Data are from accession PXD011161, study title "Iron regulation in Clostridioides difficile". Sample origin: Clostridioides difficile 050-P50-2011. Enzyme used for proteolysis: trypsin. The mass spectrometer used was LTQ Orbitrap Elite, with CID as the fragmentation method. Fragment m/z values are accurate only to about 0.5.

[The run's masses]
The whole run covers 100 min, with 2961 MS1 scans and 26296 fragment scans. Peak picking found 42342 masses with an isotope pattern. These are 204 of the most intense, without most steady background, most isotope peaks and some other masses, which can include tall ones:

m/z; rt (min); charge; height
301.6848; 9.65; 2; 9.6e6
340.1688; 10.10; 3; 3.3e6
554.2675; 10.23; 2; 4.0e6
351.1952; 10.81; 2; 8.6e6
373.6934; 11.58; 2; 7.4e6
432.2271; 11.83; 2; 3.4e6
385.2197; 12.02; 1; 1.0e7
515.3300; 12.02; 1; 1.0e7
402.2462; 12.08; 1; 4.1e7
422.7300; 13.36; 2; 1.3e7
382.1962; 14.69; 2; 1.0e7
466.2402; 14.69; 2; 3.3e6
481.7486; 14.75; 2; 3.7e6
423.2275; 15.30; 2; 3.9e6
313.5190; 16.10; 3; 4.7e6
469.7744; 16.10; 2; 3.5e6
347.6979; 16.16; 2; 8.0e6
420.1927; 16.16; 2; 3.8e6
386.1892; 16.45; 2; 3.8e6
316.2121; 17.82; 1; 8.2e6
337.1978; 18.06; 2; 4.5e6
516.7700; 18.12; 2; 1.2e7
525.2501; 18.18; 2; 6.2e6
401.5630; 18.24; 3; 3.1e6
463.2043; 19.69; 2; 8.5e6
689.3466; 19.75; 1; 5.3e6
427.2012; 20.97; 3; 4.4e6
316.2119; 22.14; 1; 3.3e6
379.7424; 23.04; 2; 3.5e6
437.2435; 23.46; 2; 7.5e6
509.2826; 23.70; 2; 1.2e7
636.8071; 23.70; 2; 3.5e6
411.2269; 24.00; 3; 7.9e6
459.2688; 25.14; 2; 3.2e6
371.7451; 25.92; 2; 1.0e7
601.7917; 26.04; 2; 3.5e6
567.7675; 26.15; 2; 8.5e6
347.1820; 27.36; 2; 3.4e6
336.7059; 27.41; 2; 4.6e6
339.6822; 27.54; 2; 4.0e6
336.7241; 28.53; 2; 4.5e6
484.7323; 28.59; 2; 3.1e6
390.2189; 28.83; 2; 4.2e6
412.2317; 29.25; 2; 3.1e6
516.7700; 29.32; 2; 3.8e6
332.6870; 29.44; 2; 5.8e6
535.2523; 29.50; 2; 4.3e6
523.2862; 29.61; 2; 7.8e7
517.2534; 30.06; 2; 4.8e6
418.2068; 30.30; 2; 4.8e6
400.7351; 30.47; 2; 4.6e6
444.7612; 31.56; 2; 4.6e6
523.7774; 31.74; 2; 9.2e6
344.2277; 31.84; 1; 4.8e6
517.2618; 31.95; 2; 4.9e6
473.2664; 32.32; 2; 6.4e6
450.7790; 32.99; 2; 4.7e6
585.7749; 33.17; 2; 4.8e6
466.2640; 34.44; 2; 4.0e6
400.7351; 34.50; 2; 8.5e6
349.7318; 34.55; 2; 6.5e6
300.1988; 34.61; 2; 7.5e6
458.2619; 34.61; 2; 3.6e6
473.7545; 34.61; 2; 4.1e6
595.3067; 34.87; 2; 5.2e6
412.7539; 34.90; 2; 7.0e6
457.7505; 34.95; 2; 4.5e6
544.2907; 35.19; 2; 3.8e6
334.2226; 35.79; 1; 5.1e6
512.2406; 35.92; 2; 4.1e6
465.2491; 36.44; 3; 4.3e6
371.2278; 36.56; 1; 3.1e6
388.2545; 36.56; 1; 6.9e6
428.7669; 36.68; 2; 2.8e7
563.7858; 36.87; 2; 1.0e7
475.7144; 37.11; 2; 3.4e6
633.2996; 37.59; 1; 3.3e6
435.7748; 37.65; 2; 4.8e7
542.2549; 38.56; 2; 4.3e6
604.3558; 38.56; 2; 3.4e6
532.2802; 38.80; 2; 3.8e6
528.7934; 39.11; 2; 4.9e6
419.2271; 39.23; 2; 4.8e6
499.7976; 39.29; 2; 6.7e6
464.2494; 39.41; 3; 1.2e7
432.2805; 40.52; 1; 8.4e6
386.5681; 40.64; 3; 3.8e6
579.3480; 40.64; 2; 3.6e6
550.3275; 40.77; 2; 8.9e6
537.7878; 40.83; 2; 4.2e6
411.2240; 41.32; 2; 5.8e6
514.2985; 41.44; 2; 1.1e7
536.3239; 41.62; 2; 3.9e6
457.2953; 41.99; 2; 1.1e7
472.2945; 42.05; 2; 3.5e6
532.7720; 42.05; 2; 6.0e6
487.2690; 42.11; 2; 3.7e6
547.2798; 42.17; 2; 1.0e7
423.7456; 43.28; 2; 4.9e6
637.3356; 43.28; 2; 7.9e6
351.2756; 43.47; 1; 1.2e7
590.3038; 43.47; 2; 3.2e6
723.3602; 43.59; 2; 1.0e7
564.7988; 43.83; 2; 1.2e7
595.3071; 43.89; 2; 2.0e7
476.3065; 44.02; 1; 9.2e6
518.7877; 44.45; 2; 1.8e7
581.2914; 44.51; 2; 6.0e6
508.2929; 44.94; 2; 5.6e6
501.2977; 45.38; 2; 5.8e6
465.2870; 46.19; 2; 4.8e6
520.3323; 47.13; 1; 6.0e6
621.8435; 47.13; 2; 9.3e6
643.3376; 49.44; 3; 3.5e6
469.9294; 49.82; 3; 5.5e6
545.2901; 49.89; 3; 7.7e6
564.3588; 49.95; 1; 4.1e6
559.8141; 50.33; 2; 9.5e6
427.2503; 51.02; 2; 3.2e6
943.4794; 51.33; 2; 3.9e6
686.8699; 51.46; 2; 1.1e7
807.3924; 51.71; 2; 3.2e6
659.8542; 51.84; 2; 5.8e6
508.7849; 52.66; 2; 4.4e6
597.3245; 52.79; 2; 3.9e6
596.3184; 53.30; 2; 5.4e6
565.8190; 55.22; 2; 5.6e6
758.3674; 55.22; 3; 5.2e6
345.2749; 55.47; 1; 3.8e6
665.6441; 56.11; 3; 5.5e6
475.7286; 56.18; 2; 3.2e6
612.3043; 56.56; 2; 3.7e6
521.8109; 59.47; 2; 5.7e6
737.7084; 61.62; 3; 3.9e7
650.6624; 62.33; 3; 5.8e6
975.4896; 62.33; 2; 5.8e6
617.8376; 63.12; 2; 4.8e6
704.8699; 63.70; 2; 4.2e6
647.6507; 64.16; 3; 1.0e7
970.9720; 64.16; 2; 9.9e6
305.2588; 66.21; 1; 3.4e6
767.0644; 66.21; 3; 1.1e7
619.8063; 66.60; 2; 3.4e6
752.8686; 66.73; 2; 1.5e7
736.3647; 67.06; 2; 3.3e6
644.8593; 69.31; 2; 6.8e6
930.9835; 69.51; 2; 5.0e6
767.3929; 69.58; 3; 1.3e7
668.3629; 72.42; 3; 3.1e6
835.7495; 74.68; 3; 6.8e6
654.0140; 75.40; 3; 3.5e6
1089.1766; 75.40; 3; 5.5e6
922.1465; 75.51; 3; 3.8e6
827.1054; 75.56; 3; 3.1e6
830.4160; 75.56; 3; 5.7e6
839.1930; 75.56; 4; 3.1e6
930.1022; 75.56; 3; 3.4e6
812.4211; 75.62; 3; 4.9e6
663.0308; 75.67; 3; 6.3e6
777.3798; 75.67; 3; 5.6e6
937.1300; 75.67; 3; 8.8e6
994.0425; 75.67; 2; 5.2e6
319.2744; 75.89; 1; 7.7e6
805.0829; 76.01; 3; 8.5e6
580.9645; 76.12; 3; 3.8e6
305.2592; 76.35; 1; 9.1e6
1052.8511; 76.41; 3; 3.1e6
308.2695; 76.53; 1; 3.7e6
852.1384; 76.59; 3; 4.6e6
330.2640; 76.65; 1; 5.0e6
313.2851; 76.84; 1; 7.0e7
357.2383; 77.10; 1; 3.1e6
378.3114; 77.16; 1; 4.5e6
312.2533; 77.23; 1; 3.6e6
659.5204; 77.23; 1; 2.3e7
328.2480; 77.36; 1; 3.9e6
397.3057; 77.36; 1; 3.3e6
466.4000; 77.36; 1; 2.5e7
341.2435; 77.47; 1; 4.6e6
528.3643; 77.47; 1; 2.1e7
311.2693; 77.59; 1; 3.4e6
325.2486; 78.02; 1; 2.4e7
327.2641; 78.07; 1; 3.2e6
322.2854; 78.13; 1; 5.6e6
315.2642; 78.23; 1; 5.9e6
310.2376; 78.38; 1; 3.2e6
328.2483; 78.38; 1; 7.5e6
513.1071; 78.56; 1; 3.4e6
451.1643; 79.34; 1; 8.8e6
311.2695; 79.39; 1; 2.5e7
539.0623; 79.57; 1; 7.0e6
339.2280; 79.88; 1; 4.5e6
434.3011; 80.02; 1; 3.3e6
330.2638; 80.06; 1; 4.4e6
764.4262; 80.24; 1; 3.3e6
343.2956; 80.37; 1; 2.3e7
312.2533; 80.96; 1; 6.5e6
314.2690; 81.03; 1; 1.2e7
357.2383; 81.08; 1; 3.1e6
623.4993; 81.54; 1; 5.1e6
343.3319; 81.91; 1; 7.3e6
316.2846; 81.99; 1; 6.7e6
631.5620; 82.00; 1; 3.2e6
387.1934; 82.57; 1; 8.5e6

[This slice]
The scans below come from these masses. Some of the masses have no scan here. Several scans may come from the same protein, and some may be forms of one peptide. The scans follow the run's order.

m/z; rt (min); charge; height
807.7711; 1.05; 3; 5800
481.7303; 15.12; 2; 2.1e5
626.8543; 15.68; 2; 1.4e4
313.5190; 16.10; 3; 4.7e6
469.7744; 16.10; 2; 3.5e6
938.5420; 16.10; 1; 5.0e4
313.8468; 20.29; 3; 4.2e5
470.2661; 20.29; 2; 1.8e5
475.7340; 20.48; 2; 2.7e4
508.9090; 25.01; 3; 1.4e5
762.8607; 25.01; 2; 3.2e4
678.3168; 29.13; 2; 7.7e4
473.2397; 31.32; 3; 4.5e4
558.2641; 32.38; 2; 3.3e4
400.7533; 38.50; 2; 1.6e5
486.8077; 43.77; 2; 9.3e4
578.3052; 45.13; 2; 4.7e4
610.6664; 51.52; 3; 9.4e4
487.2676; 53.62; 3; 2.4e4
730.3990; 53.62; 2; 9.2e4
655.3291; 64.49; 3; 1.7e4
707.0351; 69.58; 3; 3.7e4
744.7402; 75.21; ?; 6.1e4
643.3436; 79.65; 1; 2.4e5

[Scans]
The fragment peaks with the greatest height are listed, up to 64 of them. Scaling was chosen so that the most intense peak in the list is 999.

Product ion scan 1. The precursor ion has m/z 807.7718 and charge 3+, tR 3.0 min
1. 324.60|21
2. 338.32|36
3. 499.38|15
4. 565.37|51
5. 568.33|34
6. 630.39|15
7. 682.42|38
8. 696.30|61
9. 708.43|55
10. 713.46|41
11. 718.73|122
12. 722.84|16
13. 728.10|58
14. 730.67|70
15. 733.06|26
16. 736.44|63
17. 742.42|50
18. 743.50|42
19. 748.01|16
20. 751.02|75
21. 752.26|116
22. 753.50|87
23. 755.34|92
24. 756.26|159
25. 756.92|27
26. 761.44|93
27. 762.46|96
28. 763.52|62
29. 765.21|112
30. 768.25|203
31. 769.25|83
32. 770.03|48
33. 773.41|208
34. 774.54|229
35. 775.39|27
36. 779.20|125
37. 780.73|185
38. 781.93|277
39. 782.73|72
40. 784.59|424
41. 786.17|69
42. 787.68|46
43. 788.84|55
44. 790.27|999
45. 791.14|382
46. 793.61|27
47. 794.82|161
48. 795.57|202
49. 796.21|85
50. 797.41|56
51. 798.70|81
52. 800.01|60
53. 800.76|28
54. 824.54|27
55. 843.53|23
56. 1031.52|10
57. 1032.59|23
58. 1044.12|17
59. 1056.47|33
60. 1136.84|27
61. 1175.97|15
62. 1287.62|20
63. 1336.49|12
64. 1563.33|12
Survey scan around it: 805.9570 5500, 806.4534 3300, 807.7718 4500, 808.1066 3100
Top hit: no confident match

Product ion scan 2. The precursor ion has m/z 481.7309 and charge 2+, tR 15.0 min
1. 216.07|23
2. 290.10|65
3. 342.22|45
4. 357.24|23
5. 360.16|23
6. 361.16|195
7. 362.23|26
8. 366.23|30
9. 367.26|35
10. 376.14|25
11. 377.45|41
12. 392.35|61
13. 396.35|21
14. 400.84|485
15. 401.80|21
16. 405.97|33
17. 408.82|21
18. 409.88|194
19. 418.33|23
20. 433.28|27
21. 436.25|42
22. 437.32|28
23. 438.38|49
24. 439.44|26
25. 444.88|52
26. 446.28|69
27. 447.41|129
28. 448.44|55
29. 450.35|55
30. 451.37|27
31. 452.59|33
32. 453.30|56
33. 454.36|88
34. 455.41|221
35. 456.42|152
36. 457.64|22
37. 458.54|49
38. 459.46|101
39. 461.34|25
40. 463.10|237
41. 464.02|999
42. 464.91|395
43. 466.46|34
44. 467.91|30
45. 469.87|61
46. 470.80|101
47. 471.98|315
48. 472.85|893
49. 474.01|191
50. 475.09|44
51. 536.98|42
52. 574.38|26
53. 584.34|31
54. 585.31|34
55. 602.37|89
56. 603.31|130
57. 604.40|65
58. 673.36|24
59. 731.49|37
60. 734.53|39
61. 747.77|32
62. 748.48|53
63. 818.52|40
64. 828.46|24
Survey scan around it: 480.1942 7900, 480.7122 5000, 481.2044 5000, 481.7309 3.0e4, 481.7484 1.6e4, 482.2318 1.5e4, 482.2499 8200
Top hit: GSSQEIADR
Chance of being right: 0.99
Labelled peaks: 290.10 [y2] | 342.22 [b4-H2O] | 360.16 [b4] | 361.16 [y3] | 362.23 [y3 13C] | 400.84 [y7-H2O^2+] | 409.88 [y7^2+] | 472.85 [parent-H2O^2+] | 584.34 [b6-H2O] | 602.37 [b6] | 603.31 [y5] | 604.40 [y5 13C] | 673.36 [b7]

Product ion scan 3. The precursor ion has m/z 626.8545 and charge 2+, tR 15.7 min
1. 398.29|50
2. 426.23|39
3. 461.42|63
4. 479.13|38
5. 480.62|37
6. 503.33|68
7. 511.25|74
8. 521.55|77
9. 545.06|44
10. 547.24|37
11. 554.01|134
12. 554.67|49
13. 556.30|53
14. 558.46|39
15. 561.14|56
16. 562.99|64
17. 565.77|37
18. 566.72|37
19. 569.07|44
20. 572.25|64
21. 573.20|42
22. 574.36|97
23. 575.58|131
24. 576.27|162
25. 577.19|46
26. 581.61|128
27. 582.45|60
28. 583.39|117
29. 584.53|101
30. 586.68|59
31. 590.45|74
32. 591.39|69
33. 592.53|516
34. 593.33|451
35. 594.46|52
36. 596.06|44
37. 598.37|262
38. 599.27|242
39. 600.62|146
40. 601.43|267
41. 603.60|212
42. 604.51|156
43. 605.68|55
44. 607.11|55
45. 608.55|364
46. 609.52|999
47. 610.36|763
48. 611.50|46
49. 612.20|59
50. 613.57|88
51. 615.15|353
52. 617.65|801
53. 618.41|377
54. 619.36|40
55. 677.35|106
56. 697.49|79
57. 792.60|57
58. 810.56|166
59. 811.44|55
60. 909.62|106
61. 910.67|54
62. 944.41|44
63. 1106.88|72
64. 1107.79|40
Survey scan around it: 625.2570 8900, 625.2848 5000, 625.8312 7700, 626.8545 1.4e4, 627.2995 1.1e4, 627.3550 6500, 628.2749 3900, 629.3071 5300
Top hit: TGNAVLVHKADK
Chance of being right: 0.98
Labelled peaks: 426.23 [b5-NH3] | 461.42 [y4] | 554.01 [b11^2+] | 556.30 [b6] | 576.27 [y11^2+] | 598.37 [y5] | 617.65 [parent-H2O^2+] | 697.49 [y6] | 810.56 [y7] | 811.44 [y7 13C] | 909.62 [y8] | 910.67 [y8 13C]

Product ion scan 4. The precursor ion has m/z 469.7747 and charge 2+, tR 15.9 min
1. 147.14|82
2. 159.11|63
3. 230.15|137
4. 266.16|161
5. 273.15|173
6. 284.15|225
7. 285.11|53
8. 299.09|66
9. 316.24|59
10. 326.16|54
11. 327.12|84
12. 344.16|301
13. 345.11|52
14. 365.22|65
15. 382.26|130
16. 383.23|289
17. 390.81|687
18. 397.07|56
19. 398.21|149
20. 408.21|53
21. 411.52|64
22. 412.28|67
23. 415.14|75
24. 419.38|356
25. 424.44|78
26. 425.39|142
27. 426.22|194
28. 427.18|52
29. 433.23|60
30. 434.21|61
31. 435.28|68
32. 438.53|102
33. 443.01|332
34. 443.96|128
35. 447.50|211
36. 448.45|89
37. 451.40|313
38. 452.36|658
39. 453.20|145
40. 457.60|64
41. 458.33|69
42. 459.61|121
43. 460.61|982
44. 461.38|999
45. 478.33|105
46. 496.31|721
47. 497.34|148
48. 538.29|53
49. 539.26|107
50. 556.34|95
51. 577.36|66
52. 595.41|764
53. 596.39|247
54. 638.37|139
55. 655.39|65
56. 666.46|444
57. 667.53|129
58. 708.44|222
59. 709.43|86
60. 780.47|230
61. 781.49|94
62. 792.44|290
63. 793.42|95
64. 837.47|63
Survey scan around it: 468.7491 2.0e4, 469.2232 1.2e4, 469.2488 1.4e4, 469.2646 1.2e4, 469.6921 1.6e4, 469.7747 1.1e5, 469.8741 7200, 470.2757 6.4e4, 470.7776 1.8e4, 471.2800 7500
Relative to scan 3, this peptide measures about 314.16 Da lighter. The peaks in common include that scan's b6. Shifted by that mass: scan 3's y4 to 147.14 (y1 here), y5 to 284.15 (y2 here), y6 to 383.23 (y3 here), y7 to 496.31 (y4 here), y8 to 595.41 (y5 here).
Top hit: TGNAVLVHK
Chance of being right: 0.99
Labelled peaks: 147.14 [y1] | 159.11 [b2] | 266.16 [y2-H2O] | 273.15 [b3] | 284.15 [y2] | 316.24 [a4] | 326.16 [b4-H2O] | 327.12 [b4-NH3] | 344.16 [b4] | 365.22 [y3-H2O] | 383.23 [y3] | 390.81 [y7^2+] | 419.38 [y8^2+] | 426.22 [b5-NH3] | 427.18 [b5-NH3 13C] | 460.61 [parent-H2O^2+] | 478.33 [y4-H2O] | 496.31 [y4] | 497.34 [y4 13C] | 538.29 [b6-H2O] | 539.26 [b6-NH3] | 556.34 [b6] | 577.36 [y5-H2O] | 595.41 [y5] | 596.39 [y5 13C] | 638.37 [b7-NH3] | 655.39 [b7] | 666.46 [y6] | 667.53 [y6 13C] | 780.47 [y7] | 781.49 [y7 13C] | 792.44 [b8] | 793.42 [b8 13C] | 837.47 [y8]

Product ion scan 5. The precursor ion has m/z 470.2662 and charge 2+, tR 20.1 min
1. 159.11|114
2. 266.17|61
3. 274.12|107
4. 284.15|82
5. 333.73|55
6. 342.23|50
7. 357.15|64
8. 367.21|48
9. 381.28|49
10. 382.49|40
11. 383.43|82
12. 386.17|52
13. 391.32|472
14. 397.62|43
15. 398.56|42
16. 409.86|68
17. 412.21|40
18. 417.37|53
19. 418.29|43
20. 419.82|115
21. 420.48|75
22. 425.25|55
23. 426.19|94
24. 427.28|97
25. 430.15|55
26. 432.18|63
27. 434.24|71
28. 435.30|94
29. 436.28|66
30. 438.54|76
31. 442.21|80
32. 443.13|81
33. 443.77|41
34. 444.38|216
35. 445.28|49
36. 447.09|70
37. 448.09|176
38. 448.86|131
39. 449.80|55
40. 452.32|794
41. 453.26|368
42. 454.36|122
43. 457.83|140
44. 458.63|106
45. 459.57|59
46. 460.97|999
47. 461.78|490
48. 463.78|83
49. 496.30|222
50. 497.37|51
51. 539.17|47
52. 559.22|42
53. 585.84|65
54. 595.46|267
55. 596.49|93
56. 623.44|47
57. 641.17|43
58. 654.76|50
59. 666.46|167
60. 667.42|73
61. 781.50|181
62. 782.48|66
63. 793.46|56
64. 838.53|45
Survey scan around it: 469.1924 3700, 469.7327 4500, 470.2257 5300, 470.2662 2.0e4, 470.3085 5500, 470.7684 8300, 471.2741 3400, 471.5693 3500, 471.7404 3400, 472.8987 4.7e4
Compared with scan 4, this peptide measures about 0.98 Da heavier. The peaks in common include that scan's b2, y2, y4, y5, y6 and y8^2+.
Top hit: TGN(deam)AVLVHK
Chance of being right: 0.99
Labelled peaks: 159.11 [b2] | 266.17 [y2-H2O] | 274.12 [b3] | 284.15 [y2] | 333.73 [y6^2+] | 391.32 [y7^2+] | 419.82 [y8^2+] | 426.19 [b5-H2O] | 427.28 [b5-NH3] | 444.38 [b5] | 445.28 [b5 13C] | 460.97 [parent-H2O^2+] | 496.30 [y4] | 497.37 [y4 13C] | 595.46 [y5] | 596.49 [y5 13C] | 666.46 [y6] | 667.42 [y6 13C] | 781.50 [y7] | 782.48 [y7 13C] | 793.46 [b8] | 838.53 [y8]

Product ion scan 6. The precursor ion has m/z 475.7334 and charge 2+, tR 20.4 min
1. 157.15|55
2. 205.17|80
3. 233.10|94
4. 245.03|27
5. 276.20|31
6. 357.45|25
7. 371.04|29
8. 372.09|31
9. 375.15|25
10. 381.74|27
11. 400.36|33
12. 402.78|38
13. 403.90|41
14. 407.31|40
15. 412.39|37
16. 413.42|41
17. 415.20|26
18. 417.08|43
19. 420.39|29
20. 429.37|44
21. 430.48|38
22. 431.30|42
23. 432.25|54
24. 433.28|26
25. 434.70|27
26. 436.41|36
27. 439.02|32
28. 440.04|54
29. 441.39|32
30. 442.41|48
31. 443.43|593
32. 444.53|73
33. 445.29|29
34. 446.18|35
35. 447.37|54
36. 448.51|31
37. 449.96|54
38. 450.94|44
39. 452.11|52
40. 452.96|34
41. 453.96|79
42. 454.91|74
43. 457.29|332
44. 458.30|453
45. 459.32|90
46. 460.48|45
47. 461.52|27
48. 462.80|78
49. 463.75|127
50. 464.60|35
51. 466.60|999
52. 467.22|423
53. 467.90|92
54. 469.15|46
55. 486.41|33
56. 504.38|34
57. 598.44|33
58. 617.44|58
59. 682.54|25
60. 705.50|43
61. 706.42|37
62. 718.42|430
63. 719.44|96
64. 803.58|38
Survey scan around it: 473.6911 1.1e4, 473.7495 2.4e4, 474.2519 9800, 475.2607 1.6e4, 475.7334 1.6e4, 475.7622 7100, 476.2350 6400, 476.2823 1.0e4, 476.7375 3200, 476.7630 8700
Top hit: TMTLNNEK
Chance of being right: 0.85
Labelled peaks: 205.17 [a2] | 233.10 [b2] | 276.20 [y2] | 429.37 [b4-H2O] | 447.37 [b4] | 466.60 [parent-H2O^2+] | 504.38 [y4] | 617.44 [y5] | 718.42 [y6] | 719.44 [y6 13C]

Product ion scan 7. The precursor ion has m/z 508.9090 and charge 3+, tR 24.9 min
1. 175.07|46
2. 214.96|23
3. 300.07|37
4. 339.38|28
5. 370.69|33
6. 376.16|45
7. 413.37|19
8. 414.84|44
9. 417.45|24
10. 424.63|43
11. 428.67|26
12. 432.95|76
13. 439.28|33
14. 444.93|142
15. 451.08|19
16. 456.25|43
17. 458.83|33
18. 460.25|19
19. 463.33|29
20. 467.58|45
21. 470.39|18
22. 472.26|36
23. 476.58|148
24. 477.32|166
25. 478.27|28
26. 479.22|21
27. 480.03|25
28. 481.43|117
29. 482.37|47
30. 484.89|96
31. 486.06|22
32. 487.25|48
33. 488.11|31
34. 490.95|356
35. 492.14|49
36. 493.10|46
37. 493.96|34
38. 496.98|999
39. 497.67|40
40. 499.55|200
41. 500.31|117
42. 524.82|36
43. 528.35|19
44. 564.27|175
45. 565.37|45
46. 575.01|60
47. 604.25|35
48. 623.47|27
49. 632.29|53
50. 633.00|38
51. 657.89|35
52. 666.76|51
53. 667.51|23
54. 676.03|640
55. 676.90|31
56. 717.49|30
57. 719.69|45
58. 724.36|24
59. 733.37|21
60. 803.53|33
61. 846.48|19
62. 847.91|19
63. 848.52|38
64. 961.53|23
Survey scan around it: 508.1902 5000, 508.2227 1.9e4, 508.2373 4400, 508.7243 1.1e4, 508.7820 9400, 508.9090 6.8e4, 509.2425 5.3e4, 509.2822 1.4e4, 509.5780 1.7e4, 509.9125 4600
Top hit: SSSDEKVDISTNSR
Chance of being right: 0.99
Labelled peaks: 376.16 [y3] | 424.63 [b8^2+] | 444.93 [y12-H2O^3+] | 477.32 [y4] | 478.27 [y4 13C] | 481.43 [b9^2+] | 524.82 [b10^2+] | 564.27 [y5] | 565.37 [y5 13C] | 676.03 [y12^2+ or b13^2+] | 733.37 [b7] | 961.53 [b9]

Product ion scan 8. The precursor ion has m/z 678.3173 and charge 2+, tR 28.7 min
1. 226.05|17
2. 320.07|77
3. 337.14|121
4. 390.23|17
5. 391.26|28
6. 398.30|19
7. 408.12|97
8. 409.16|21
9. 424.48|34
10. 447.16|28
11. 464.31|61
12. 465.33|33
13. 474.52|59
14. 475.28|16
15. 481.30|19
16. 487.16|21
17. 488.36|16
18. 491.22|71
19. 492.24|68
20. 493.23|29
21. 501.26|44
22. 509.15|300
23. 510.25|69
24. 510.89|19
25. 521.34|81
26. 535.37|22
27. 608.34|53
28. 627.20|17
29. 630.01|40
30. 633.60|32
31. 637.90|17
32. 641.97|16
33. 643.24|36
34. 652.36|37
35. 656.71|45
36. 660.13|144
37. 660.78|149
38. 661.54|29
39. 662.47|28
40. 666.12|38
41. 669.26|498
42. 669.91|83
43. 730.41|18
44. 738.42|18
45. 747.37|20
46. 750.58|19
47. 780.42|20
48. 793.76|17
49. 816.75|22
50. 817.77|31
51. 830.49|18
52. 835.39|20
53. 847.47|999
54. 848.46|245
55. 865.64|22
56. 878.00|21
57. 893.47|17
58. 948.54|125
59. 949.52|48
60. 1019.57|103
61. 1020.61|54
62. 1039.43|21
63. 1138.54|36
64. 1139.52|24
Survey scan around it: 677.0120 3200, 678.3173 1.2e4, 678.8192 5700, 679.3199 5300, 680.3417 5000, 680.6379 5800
Top hit: none found

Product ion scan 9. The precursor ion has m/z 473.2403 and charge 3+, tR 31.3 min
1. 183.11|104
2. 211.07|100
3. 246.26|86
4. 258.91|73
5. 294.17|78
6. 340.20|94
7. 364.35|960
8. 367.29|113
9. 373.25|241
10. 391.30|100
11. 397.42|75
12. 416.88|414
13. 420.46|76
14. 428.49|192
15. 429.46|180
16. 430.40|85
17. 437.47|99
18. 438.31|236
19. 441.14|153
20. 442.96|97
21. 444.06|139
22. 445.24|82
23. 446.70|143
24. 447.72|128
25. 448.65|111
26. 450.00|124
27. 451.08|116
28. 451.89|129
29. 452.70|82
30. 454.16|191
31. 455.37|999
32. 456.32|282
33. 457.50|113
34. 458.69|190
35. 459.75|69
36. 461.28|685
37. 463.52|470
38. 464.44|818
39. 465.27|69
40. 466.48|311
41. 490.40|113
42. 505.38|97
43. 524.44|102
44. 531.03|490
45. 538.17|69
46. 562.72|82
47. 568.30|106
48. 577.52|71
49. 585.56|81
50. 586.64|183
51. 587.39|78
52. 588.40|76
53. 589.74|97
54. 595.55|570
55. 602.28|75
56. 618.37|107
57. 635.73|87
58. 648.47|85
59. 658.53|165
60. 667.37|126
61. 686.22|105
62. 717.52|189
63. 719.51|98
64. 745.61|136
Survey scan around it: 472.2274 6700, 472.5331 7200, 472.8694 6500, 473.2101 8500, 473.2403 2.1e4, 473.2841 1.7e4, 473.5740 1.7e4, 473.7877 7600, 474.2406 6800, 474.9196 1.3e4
Top hit: EVEEVVDKEDVK
Chance of being right: 0.99
Labelled peaks: 211.07 [b2-H2O] | 246.26 [y2] | 340.20 [b3-H2O] | 367.29 [y6^2+] | 397.42 [y10^3+] | 416.88 [y7^2+] | 464.44 [b8^2+] | 466.48 [y8^2+] | 490.40 [y4] | 531.03 [y9^2+] | 568.30 [b5-H2O] | 595.55 [y10^2+] | 618.37 [y5]

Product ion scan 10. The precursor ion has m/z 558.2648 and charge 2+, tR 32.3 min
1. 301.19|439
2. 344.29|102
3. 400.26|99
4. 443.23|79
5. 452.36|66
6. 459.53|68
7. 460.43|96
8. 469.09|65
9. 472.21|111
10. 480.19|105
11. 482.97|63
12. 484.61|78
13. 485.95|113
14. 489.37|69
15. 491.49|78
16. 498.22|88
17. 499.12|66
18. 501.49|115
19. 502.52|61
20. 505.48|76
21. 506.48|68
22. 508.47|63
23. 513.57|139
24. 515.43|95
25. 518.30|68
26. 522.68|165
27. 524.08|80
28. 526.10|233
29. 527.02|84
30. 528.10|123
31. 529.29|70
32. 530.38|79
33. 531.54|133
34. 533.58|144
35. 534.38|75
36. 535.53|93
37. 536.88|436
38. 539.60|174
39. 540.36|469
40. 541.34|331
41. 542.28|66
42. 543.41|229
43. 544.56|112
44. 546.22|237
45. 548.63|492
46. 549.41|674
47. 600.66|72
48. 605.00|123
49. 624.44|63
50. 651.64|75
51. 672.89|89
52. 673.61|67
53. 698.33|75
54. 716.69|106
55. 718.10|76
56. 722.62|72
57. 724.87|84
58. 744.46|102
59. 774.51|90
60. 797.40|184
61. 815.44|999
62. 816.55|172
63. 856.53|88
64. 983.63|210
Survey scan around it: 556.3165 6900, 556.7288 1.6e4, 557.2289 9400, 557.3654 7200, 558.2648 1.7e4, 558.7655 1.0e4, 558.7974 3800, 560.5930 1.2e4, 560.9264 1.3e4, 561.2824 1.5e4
Top hit: LVSEGDDVPAN
Chance of being right: 0.99
Labelled peaks: 301.19 [y3] | 400.26 [y4] | 498.22 [y5-NH3] | 515.43 [y5] | 549.41 [parent-H2O^2+] | 698.33 [b7-H2O] | 797.40 [b8-H2O] | 815.44 [b8] | 983.63 [b10]

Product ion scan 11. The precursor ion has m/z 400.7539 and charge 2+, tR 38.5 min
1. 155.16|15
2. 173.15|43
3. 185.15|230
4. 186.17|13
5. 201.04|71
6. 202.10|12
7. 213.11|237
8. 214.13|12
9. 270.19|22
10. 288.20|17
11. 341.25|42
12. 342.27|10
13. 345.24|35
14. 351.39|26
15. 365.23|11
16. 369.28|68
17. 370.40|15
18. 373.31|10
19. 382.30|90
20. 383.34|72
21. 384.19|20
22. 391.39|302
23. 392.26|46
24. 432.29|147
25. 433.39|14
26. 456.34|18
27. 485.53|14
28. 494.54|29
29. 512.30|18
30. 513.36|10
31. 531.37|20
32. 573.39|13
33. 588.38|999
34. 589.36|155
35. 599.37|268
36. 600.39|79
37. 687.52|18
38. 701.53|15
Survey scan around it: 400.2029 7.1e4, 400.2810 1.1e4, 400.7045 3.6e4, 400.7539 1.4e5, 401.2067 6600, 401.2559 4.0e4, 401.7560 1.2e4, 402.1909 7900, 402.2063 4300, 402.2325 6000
Top hit: VIGVSGLR
Chance of being right: 0.99
Labelled peaks: 185.15 [a2] | 213.11 [b2] | 341.25 [a4] | 345.24 [y3] | 369.28 [b4] | 370.40 [b4 13C] | 391.39 [parent-H2O^2+] | 432.29 [y4] | 433.39 [y4 13C] | 531.37 [y5] | 588.38 [y6] | 589.36 [y6 13C]

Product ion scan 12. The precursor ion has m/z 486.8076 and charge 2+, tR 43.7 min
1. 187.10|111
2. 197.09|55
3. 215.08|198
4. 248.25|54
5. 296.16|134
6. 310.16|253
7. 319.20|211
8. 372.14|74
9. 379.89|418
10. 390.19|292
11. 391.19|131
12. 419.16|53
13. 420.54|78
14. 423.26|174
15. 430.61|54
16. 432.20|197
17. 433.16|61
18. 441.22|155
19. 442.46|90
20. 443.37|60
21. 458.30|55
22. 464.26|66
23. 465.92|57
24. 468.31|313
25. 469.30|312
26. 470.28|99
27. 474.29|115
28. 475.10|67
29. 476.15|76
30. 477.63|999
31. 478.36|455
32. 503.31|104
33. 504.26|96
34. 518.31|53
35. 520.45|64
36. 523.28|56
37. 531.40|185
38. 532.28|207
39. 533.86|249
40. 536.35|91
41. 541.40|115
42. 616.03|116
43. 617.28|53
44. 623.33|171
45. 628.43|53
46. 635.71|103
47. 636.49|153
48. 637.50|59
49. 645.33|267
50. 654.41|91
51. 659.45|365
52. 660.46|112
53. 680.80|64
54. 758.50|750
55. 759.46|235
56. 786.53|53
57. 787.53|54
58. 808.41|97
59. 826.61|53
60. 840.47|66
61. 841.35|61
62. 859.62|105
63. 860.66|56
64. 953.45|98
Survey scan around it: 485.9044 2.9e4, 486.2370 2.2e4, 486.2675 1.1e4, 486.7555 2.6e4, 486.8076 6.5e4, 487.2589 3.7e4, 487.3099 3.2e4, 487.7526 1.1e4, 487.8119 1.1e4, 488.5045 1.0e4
Top hit: LTVQVLATK
Chance of being right: 0.99
Labelled peaks: 187.10 [a2] | 197.09 [b2-H2O] | 215.08 [b2] | 248.25 [y2] | 296.16 [b3-H2O] | 319.20 [y3] | 379.89 [y7^2+] | 432.20 [y4] | 433.16 [y4 13C] | 477.63 [parent-H2O^2+] | 523.28 [b5-H2O] | 531.40 [y5] | 541.40 [b5] | 636.49 [b6-H2O] | 654.41 [b6] | 659.45 [y6] | 660.46 [y6 13C] | 758.50 [y7] | 759.46 [y7 13C] | 826.61 [b8] | 859.62 [y8] | 860.66 [y8 13C]

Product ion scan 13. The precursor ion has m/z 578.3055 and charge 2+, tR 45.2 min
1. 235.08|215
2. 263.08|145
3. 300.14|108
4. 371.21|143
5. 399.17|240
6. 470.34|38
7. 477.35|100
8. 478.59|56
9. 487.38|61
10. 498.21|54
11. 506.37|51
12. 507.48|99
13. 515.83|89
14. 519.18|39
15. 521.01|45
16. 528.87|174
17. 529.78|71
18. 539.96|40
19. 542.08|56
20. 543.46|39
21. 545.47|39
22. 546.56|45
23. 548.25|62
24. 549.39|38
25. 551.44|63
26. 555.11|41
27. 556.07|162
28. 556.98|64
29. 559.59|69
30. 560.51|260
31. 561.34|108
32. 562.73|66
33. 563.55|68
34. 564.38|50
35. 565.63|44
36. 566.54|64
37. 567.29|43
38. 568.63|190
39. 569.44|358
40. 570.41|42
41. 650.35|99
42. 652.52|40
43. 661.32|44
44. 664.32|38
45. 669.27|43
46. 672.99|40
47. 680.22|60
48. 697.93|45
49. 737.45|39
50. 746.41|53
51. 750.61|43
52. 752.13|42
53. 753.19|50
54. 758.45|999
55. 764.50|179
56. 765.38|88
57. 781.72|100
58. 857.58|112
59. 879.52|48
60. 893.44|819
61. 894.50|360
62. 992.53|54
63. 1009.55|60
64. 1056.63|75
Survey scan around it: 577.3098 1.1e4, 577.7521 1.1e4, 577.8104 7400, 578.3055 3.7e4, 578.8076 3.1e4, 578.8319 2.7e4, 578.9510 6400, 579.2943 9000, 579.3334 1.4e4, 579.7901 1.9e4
Top hit: VYENYNLIK
Chance of being right: 0.99
Labelled peaks: 235.08 [a2] | 263.08 [b2] | 470.34 [y4-NH3] | 487.38 [y4] | 528.87 [y8^2+] | 569.44 [parent-H2O^2+] | 650.35 [y5] | 669.27 [b5] | 746.41 [y6-H2O] | 764.50 [y6] | 765.38 [y6 13C] | 893.44 [y7] | 894.50 [y7 13C] | 992.53 [b8-NH3] | 1009.55 [b8] | 1056.63 [y8]

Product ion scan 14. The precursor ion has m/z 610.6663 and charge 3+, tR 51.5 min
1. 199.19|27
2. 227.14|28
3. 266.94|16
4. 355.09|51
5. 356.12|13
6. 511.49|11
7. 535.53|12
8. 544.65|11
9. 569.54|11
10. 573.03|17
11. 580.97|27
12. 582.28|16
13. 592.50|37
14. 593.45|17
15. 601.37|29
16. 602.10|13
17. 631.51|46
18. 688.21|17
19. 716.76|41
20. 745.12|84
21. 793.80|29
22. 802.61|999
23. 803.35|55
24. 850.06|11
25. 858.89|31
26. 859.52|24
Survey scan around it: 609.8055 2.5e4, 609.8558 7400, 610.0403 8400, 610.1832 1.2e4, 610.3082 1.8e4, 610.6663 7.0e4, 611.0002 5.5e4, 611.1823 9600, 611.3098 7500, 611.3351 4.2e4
Top hit: LIDGGITGEENIKEITK
Chance of being right: 0.90
Labelled peaks: 199.19 [a2] | 227.14 [b2] | 580.97 [y10^2+] | 601.37 [y5-NH3] | 631.51 [y11^2+] | 716.76 [y13^2+] | 745.12 [y14^2+] | 802.61 [y15^2+] | 858.89 [y16^2+]

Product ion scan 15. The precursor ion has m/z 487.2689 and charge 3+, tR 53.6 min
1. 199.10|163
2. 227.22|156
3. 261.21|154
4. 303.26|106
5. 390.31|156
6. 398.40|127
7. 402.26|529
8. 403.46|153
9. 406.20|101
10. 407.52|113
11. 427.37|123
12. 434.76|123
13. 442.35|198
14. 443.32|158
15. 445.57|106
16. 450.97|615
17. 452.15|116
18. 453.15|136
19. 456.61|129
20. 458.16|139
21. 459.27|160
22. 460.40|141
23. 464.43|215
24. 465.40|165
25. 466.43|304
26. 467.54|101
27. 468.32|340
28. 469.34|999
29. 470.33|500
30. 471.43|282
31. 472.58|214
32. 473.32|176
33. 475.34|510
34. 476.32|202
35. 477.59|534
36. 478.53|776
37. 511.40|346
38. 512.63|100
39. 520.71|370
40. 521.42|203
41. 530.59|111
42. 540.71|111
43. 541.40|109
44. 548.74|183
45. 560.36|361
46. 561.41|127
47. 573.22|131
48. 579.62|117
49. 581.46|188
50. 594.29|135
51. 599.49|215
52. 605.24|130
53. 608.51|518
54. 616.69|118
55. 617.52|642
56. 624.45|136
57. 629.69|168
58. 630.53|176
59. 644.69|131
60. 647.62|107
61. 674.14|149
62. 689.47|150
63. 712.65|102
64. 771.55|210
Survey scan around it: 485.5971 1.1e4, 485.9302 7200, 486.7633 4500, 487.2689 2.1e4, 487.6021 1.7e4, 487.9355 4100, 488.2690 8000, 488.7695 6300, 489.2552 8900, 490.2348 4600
Top hit: ILGGGLPYESAVQR
Chance of being right: 0.99
Labelled peaks: 227.22 [b2] | 303.26 [y2] | 402.26 [y3] | 403.46 [y3 13C] | 450.97 [b9^2+] | 473.32 [y4] | 475.34 [y8^2+] | 511.40 [b6] | 560.36 [y5] | 561.41 [y5 13C] | 608.51 [b7] | 617.52 [y12^2+] | 674.14 [y13^2+] | 689.47 [y6] | 771.55 [b8]

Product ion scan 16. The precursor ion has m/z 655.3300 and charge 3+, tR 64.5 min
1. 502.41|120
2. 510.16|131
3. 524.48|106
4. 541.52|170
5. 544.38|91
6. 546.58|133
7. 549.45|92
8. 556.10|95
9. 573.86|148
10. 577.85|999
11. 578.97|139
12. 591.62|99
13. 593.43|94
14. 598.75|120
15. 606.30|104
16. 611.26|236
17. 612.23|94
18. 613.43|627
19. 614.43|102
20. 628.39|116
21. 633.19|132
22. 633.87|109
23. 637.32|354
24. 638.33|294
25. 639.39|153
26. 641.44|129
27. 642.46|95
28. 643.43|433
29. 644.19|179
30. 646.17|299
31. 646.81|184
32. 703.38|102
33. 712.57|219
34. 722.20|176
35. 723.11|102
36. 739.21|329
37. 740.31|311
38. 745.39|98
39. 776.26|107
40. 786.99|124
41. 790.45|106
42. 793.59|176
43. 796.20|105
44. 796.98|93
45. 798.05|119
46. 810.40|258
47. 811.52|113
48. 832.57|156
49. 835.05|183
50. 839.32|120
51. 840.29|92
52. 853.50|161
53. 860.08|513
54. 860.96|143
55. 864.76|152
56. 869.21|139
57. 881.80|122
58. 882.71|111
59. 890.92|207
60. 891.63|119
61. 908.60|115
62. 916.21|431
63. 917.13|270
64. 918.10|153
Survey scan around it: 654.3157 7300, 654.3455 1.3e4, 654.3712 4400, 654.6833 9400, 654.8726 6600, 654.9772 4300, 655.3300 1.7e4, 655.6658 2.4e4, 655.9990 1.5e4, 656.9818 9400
Top hit: NININAVAPGFIETDM(ox)TK
Chance of being right: 0.90
Labelled peaks: 510.16 [y4] | 577.85 [y10^2+] | 611.26 [y5] | 612.23 [y5 13C] | 613.43 [y11^2+] | 740.31 [y6] | 810.40 [b8] | 811.52 [b8 13C]

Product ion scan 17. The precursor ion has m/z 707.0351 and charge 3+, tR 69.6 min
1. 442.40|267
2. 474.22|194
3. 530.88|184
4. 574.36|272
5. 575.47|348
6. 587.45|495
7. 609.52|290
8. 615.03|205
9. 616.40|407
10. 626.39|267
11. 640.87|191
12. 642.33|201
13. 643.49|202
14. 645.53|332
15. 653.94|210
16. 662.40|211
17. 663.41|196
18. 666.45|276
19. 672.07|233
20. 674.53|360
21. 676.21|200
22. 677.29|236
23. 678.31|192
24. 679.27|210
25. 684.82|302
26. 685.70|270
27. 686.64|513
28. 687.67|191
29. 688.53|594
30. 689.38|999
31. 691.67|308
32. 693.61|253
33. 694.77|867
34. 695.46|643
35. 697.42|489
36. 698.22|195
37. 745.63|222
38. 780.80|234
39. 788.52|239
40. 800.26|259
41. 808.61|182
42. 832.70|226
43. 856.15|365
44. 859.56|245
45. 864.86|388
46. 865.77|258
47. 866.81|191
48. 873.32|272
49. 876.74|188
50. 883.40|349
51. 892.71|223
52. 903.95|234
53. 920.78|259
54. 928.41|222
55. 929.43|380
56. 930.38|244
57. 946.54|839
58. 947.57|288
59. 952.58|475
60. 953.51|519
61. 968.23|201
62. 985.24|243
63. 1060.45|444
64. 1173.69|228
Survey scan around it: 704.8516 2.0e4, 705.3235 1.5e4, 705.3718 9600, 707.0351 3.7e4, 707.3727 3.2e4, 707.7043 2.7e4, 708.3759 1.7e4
Top hit: VYQIAEELNISNEELINK
Chance of being right: 0.99
Labelled peaks: 575.47 [b5] | 587.45 [y10^2+ or b10^2+] | 616.40 [y5] | 808.61 [y14^2+] | 859.56 [y7] | 946.54 [y8 or b8] | 1060.45 [b9] | 1173.69 [y10 or b10]

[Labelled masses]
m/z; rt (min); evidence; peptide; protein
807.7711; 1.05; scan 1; unknown; -
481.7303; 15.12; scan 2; GSSQEIADR; SPFH domain-containing protein (A0A9P4D9G8)
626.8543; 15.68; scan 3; TGNAVLVHKADK; agaC
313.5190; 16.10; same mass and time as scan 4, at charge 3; TGNAVLVHK; agaC
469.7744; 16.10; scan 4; TGNAVLVHK; agaC
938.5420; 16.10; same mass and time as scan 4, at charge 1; TGNAVLVHK; agaC
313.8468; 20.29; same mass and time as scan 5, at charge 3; TGN(deam)AVLVHK; agaC
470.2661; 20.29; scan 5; TGN(deam)AVLVHK; agaC
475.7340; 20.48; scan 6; TMTLNNEK; SPFH domain-containing protein (A0A9P4D9G8)
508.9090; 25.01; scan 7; SSSDEKVDISTNSR; SPFH domain-containing protein (A0A9P4D9G8)
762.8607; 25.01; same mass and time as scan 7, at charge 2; SSSDEKVDISTNSR; SPFH domain-containing protein (A0A9P4D9G8)
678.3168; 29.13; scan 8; unknown; -
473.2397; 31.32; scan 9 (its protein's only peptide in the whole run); EVEEVVDKEDVK; PTS mannose transporter subunit IIC (A0A9Q7T0T9) (rests on one peptide)
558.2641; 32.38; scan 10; LVSEGDDVPAN; NUDIX family hydrolase (A0AAX3H078)
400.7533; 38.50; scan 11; VIGVSGLR; Natural resistance-associated macrophage protein (A0AB74QZW2)
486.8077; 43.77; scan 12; LTVQVLATK; infB
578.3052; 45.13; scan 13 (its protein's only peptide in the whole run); VYENYNLIK; Uncharacterized protein (A0A9Q7T145) (rests on one peptide)
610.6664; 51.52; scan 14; LIDGGITGEENIKEITK; Natural resistance-associated macrophage protein (A0AB74QZW2)
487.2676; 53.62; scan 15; ILGGGLPYESAVQR; NUDIX family hydrolase (A0AAX3H078)
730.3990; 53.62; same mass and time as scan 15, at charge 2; ILGGGLPYESAVQR; NUDIX family hydrolase (A0AAX3H078)
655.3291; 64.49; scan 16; NININAVAPGFIETDM(ox)TK; 3-oxoacyl-[acyl-carrier-protein] reductase (A0AAX3GW70)
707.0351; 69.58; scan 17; VYQIAEELNISNEELINK; infB
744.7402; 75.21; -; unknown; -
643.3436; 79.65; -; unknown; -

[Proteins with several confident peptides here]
- Scans 2, 6 and 7: 3 peptides of SPFH domain-containing protein (KRQ00_001934, A0A9P4D9G8). These scans cover residues 120-133, 141-148 and 216-224 of its 329 residues.
- Scans 3, 4 and 5: 2 peptides of PTS system mannose/fructose/sorbose transporter subunit IIC (agaC, A0AAX3H3R3). These scans cover residues 116-127 of its 251 residues.
- Scans 10 and 15: 2 peptides of NUDIX family hydrolase (SAMEA1710456_02051, A0AAX3H078). These scans cover residues 34-47 and 137-147 of its 147 residues.
- Scans 11 and 14: 2 peptides of Natural resistance-associated macrophage protein (SAMEA1402366_00674, A0AB74QZW2). These scans cover residues 71-78 and 215-231 of its 406 residues.
- Scans 12 and 17: 2 peptides of Translation initiation factor IF-2 (infB, Q18BH4). These scans cover residues 6-23 and 68-76 of its 646 residues.